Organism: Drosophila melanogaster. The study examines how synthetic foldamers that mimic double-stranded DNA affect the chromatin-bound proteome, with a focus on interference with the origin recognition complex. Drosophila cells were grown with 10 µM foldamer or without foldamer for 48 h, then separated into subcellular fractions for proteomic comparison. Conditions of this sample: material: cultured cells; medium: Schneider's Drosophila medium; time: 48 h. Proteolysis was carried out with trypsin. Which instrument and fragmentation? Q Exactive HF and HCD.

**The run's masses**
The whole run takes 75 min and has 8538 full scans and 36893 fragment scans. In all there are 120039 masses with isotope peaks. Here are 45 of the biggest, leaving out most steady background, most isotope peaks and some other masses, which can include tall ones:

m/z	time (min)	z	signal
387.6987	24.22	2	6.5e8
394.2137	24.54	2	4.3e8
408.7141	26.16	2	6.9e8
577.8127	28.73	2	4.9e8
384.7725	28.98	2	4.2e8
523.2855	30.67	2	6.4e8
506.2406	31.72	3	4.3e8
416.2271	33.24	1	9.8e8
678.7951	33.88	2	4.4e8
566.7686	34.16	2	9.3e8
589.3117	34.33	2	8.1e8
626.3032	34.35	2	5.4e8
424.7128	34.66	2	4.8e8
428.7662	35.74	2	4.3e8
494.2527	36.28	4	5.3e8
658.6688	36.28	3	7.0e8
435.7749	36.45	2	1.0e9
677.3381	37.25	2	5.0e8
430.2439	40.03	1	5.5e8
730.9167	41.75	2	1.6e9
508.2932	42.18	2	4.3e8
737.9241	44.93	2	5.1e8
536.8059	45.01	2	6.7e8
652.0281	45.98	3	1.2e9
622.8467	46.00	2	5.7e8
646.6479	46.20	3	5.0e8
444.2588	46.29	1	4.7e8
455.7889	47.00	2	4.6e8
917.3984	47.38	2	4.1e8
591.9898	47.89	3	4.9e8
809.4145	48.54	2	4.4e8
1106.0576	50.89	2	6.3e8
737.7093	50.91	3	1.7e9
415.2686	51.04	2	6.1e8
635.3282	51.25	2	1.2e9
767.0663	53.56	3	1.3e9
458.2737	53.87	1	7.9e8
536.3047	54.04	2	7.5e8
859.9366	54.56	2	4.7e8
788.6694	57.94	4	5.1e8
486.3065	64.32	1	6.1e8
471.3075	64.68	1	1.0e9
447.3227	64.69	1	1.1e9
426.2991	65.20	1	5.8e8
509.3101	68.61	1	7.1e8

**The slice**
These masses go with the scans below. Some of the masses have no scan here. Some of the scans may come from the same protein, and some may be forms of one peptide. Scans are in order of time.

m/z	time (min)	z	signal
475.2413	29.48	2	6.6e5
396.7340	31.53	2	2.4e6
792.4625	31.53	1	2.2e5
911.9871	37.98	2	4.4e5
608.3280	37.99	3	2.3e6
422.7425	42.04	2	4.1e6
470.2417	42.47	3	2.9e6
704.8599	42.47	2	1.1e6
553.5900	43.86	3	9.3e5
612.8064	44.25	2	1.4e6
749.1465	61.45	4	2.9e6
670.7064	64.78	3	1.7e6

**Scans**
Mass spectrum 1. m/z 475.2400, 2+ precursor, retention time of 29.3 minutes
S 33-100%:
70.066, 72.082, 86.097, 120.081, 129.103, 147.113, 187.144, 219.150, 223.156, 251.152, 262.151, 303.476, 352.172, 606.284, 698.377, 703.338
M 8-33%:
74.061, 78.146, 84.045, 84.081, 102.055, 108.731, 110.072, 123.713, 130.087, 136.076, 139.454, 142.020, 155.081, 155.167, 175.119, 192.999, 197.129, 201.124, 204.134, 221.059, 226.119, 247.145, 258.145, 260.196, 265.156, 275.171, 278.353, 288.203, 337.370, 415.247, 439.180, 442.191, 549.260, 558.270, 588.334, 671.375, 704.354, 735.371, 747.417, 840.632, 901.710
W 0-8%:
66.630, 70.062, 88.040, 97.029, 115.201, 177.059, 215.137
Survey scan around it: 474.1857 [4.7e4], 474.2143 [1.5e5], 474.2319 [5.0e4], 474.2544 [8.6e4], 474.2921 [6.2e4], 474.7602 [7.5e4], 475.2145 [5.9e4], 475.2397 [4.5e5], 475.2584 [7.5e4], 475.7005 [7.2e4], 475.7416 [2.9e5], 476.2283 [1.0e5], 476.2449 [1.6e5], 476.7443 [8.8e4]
Labelled peaks: 175.119 y1, 262.151 y2, 549.260 y5, 606.284 y6, 703.338 y7, 352.172 y7^2+, 247.145 b2, 219.150 a2, 155.081 internal-PG, 226.119 internal-PGA, 442.191 internal-PGATD, 70.066 immonium P, 72.082 immonium V, 74.061 immonium T, 88.040 immonium D, 120.081 immonium F
Plausible peptides:
1. VFPGATDSR [high]
Source protein: N-acyl-aliphatic-L-amino acid amidohydrolase (CG6726, Q7JUX5)

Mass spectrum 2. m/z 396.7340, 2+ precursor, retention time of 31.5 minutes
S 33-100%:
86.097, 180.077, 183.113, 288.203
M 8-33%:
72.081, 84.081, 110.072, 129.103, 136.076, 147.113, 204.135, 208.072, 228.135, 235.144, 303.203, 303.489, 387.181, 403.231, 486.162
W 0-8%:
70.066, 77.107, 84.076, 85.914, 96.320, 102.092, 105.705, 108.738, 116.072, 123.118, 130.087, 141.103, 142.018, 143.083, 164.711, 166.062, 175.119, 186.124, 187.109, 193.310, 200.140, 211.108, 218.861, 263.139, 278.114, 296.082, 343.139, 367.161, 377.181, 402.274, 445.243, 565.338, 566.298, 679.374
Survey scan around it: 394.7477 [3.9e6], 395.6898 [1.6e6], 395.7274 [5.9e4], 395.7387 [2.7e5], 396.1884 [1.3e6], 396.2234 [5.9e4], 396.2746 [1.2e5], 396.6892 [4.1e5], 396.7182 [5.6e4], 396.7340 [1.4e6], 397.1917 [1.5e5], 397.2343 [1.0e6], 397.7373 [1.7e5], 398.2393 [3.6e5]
Labelled peaks: 147.113 y1, 204.135 y2, 303.203 y3, 402.274 y4, 565.338 y5, 679.374 y6, 228.135 b2, 129.103 y1-H2O, 130.087 y1-NH3, 186.124 y2-H2O, 187.109 y2-NH3, 211.108 b2-NH3, 200.140 a2, 377.181 internal-NYV, 72.081 immonium V, 84.081 immonium K-NH3, 86.097 immonium L/I, 136.076 immonium Y
Plausible peptides:
1. LNYVVGK [high]
Source protein: N-acyl-aliphatic-L-amino acid amidohydrolase (CG6726, Q7JUX5)

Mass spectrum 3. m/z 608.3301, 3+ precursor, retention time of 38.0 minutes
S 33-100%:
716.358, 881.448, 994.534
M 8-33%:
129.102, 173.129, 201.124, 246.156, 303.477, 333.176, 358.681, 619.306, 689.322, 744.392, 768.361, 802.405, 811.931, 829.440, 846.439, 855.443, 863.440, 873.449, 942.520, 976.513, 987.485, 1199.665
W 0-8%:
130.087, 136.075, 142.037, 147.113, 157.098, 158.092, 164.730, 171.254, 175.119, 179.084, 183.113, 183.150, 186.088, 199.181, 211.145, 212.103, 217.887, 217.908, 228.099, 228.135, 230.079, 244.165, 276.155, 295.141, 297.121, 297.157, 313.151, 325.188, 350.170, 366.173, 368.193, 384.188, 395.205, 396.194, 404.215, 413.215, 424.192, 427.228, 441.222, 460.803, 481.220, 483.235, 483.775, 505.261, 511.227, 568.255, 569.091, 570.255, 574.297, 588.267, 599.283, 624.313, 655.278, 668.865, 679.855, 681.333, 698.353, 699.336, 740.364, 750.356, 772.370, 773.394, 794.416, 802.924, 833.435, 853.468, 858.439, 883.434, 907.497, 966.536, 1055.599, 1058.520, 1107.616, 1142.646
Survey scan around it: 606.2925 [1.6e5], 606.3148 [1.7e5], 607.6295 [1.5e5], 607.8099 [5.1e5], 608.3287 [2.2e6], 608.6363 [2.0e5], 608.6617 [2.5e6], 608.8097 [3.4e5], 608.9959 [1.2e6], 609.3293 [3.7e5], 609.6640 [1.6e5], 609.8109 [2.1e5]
Labelled peaks: 147.113 y1, 276.155 y2, 333.176 y3, 404.215 y4, 505.261 y5, 619.306 y6, 716.358 y7, 358.681 y7^2+, 829.440 y8, 942.520 y9, 1055.599 y10, 1142.646 y11, 1199.665 y12, 668.865 y13^2+, 811.931 y17^2+, 855.443 y18^2+, 201.124 b2, 624.313 b7, 681.333 b8, 768.361 b9, 881.448 b10, 994.534 b11, 1107.616 b12, 129.102 y1-H2O, 130.087 y1-NH3, 698.353 y7-H2O, 699.336 y7-NH3, 350.170 y7-NH3^2+, 802.924 y17-H2O^2+, 846.439 y18-H2O^2+, 183.113 b2-H2O, 750.356 b9-H2O, 863.440 b10-H2O, 976.513 b11-H2O, 173.129 a2, 740.364 a9, 966.536 a11, 183.150 internal-LP-CO, 211.145 internal-LP, 212.103 internal-PN, 295.141 internal-PNT-H2O, 313.151 internal-PNT, 325.188 internal-LPN, 384.188 internal-PNTA, 395.205 internal-HGSL, 570.255 internal-PNTAGE
Plausible peptides:
1. ISGTAGHGSLLLPNTAGEK [high]
Source protein: N-acyl-aliphatic-L-amino acid amidohydrolase (CG6726, Q7JUX5)

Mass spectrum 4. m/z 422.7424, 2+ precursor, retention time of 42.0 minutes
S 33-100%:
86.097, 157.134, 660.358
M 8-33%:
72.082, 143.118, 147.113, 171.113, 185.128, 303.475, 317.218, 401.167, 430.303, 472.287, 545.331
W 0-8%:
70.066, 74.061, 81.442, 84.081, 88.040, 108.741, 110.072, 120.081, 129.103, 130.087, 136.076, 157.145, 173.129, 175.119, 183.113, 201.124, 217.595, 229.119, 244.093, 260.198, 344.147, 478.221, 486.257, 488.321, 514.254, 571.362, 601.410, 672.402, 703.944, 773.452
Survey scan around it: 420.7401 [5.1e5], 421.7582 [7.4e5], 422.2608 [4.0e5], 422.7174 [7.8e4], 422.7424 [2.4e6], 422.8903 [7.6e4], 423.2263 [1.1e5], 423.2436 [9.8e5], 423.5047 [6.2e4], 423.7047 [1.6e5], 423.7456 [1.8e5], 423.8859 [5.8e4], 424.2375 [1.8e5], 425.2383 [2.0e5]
Labelled peaks: 147.113 y1, 260.198 y2, 317.218 y3, 430.303 y4, 545.331 y5, 660.358 y6, 185.128 b2, 129.103 y1-H2O, 130.087 y1-NH3, 157.134 a2, 143.118 internal-LG-CO, 171.113 internal-LG, 201.124 internal-LD-CO, 229.119 internal-LD, 344.147 internal-LDD, 401.167 internal-DDLG, 84.081 immonium K-NH3, 86.097 immonium L/I, 88.040 immonium D
Plausible peptides:
1. ALDDLGLK [high]
Source protein: N-acyl-aliphatic-L-amino acid amidohydrolase (CG6726, Q7JUX5)

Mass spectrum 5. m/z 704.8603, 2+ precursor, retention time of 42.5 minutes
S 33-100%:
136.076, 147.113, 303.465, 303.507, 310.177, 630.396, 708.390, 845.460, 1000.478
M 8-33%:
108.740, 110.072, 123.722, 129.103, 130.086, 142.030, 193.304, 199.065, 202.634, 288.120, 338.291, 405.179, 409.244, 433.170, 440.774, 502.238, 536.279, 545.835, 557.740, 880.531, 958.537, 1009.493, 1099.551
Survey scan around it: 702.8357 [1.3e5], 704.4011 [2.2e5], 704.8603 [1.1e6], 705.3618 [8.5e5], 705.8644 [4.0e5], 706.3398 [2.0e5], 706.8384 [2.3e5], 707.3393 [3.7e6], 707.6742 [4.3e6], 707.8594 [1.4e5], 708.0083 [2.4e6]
Labelled peaks: 147.113 y1, 310.177 y2, 409.244 y3, 708.390 y6, 845.460 y7, 958.537 y8, 288.120 b3, 1000.478 b9, 1099.551 b10, 129.103 y1-H2O, 130.086 y1-NH3, 433.170 b4-H2O, 110.072 immonium H, 136.076 immonium Y
Plausible peptides:
1. ADTYLHGIEVYK [high]
Source protein: N-acyl-aliphatic-L-amino acid amidohydrolase (CG6726, Q7JUX5)

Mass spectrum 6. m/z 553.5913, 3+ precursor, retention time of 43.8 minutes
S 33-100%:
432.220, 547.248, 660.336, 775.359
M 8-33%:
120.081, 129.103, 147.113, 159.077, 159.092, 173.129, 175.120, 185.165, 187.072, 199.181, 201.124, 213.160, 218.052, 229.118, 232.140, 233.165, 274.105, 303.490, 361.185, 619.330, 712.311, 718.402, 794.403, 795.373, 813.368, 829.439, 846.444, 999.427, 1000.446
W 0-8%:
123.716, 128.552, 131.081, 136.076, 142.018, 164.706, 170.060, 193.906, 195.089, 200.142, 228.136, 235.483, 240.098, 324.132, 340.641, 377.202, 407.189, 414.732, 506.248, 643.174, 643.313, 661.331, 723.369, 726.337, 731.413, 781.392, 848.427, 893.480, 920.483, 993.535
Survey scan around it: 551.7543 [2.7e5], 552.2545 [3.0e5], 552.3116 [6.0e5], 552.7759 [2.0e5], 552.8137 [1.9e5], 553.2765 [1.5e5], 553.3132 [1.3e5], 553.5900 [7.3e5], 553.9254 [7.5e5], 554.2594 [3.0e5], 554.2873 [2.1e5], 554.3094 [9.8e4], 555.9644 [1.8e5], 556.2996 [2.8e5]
Labelled peaks: 175.120 y1, 232.140 y2, 361.185 y3, 432.220 y4, 547.248 y5, 660.336 y6, 775.359 y7, 726.337 b6, 813.368 b7, 407.189 b7^2+, 999.427 b9, 643.313 y6-NH3, 795.373 b7-H2O, 131.081 internal-SA-CO, 159.077 internal-SA, 187.072 internal-AD, 195.089 internal-HG, 201.124 internal-DL-CO, 229.118 internal-DL, 274.105 internal-SAD, 120.081 immonium F, 159.092 immonium W
Plausible peptides:
1. WTHGPFSADLDAEGR [high]
Source protein: N-acyl-aliphatic-L-amino acid amidohydrolase (CG6726, Q7JUX5)

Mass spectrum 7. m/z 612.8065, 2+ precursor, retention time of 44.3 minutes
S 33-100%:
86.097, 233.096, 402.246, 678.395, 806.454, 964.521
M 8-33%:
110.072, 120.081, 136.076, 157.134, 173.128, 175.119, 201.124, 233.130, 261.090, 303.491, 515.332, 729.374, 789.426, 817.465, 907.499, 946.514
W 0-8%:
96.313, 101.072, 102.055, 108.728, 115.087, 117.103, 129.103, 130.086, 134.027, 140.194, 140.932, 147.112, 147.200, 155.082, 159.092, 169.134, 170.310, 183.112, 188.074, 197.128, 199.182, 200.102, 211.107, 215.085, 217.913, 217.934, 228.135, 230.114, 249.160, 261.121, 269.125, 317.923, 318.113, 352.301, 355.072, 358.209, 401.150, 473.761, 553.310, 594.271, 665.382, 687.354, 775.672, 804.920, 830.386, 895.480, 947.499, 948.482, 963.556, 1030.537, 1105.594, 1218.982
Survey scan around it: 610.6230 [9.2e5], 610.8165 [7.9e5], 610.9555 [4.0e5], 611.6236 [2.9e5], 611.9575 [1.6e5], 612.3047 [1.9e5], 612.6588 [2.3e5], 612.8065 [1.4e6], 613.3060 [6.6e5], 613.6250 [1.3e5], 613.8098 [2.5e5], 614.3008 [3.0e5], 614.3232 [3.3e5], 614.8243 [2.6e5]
Labelled peaks: 175.119 y1, 402.246 y4, 515.332 y5, 678.395 y6, 806.454 y7, 907.499 y8, 964.521 y9, 261.090 b2, 318.113 b3, 789.426 y7-NH3, 946.514 y9-H2O, 947.499 y9-NH3, 473.761 y9-H2O^2+, 401.150 b4-H2O, 134.027 a1, 233.096 a2, 228.135 internal-GAV, 230.114 internal-TQ, 86.097 immonium L/I, 101.072 immonium Q, 136.076 immonium Y
Plausible peptides:
1. C[+58.0055]VGTQYLGAVR [fairly high]
Source protein: N-acyl-aliphatic-L-amino acid amidohydrolase (CG6726, Q7JUX5)

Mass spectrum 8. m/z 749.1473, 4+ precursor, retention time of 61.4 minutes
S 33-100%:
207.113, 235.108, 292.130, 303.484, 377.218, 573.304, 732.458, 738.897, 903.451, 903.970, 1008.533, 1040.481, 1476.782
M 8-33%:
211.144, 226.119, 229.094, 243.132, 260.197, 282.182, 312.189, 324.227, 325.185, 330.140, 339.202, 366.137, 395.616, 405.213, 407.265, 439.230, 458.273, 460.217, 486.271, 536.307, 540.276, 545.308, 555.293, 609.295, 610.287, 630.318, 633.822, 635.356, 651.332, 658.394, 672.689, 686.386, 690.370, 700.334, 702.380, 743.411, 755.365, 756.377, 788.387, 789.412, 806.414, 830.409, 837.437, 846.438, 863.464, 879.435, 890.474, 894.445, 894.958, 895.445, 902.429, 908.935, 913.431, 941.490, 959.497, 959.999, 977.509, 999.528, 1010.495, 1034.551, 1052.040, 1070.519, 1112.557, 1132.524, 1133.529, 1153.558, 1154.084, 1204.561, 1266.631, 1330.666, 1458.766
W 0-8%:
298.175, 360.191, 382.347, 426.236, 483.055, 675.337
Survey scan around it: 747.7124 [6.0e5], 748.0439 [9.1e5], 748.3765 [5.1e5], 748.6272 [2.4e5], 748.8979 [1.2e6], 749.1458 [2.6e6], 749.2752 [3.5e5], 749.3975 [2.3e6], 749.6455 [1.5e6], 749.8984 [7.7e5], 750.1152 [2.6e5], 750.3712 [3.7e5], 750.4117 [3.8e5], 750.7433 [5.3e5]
Labelled peaks: 260.197 y2, 407.265 y3, 536.307 y4, 651.332 y5, 788.387 y6, 1040.481 y8, 1153.558 y9, 1266.631 y10, 633.822 y10^2+, 690.370 y11^2+, 1476.782 y12, 738.897 y12^2+, 789.412 y13^2+, 846.438 y14^2+, 903.451 y15^2+, 959.999 y16^2+, 1008.533 y17^2+, 672.689 y17^3+, 1052.040 y18^2+, 1154.084 y20^2+, 863.464 y23^3+, 235.108 b2, 292.130 b3, 405.213 b4, 573.304 b6, 686.386 b7, 743.411 b8, 890.474 b9, 977.509 b10, 1458.766 y12-H2O, 837.437 y14-H2O^2+, 894.445 y15-H2O^2+, 894.958 y15-NH3^2+, 999.528 y17-H2O^2+, 555.293 b6-H2O, 959.497 b10-H2O, 207.113 a2, 377.218 a4, 545.308 a6, 658.394 a7, 211.144 internal-IP, 229.094 internal-NN, 282.182 internal-IPA, 298.175 internal-SPI, 312.189 internal-TPI, 324.227 internal-PIL, 325.185 internal-PIN, 330.140 internal-NNT, 339.202 internal-AGIP, 426.236 internal-NTPI, 439.230 internal-PINN, 486.271 internal-PALGF, 540.276 internal-PINNT
Plausible peptides:
1. YAGIPALGFSPINNTPILLHDHDEFLK with an M+1 precursor [high]
Source protein: N-acyl-aliphatic-L-amino acid amidohydrolase (CG6726, Q7JUX5)

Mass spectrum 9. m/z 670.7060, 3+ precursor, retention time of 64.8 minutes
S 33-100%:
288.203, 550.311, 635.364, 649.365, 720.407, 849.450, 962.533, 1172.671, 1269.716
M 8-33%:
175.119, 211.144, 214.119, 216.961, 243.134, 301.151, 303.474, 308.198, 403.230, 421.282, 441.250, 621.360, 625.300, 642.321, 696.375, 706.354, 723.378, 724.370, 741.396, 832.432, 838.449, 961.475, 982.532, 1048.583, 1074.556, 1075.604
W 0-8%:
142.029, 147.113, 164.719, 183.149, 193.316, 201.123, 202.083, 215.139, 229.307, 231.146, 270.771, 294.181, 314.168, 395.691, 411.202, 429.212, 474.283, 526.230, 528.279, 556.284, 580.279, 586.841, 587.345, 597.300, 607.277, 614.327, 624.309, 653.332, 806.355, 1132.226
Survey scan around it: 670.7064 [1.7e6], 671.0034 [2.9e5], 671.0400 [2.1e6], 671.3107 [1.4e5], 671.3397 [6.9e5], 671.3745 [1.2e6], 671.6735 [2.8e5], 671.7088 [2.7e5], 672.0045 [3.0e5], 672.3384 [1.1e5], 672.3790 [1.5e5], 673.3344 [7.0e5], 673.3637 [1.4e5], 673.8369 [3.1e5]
Labelled peaks: 175.119 y1, 288.203 y2, 403.230 y3, 649.365 y5, 720.407 y6, 849.450 y7, 962.533 y8, 1075.604 y9, 1172.671 y10, 586.841 y10^2+, 1269.716 y11, 635.364 y11^2+, 214.119 b3, 429.212 b5, 642.321 b7, 741.396 b8, 838.449 b9, 1048.583 b11, 832.432 y7-NH3, 411.202 b5-H2O, 526.230 b6-NH3, 624.309 b7-H2O, 625.300 b7-NH3, 723.378 b8-H2O, 724.370 b8-NH3, 614.327 a7, 183.149 internal-PL-CO, 202.083 internal-SN, 211.144 internal-PL, 215.139 internal-LE-CO, 243.134 internal-LE, 294.181 internal-VPP, 301.151 internal-SNV, 308.198 internal-PPL, 421.282 internal-PPLL, 621.360 internal-PPLLEA, 587.345 y10^2+ iso1
Plausible peptides:
1. GGVQSNVVPPLLEAVFDIR [high]
Source protein: N-acyl-aliphatic-L-amino acid amidohydrolase (CG6726, Q7JUX5)

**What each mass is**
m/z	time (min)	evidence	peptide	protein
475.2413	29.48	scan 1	VFPGATDSR	N-acyl-aliphatic-L-amino acid amidohydrolase (Q7JUX5)
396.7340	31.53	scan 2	LNYVVGK	N-acyl-aliphatic-L-amino acid amidohydrolase (Q7JUX5)
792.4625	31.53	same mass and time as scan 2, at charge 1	LNYVVGK	N-acyl-aliphatic-L-amino acid amidohydrolase (Q7JUX5)
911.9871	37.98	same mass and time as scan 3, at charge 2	ISGTAGHGSLLLPNTAGEK	N-acyl-aliphatic-L-amino acid amidohydrolase (Q7JUX5)
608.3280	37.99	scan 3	ISGTAGHGSLLLPNTAGEK	N-acyl-aliphatic-L-amino acid amidohydrolase (Q7JUX5)
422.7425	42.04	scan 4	ALDDLGLK	N-acyl-aliphatic-L-amino acid amidohydrolase (Q7JUX5)
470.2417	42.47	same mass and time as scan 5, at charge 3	ADTYLHGIEVYK	N-acyl-aliphatic-L-amino acid amidohydrolase (Q7JUX5)
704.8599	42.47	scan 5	ADTYLHGIEVYK	N-acyl-aliphatic-L-amino acid amidohydrolase (Q7JUX5)
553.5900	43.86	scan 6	WTHGPFSADLDAEGR	N-acyl-aliphatic-L-amino acid amidohydrolase (Q7JUX5)
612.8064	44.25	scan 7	C[+58.0055]VGTQYLGAVR	N-acyl-aliphatic-L-amino acid amidohydrolase (Q7JUX5)
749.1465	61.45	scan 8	YAGIPALGFSPINNTPILLHDHDEFLK with an M+1 precursor	N-acyl-aliphatic-L-amino acid amidohydrolase (Q7JUX5)
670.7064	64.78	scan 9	GGVQSNVVPPLLEAVFDIR	N-acyl-aliphatic-L-amino acid amidohydrolase (Q7JUX5)

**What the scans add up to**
- Scans 1, 2, 3, 4, 5, 6, 7, 8 and 9: 9 peptides of N-acyl-aliphatic-L-amino acid amidohydrolase (CG6726, Q7JUX5). These scans cover residues 103-117, 128-138, 212-237, 270-288, 342-349, 354-362 and 366-404 of its 413 residues.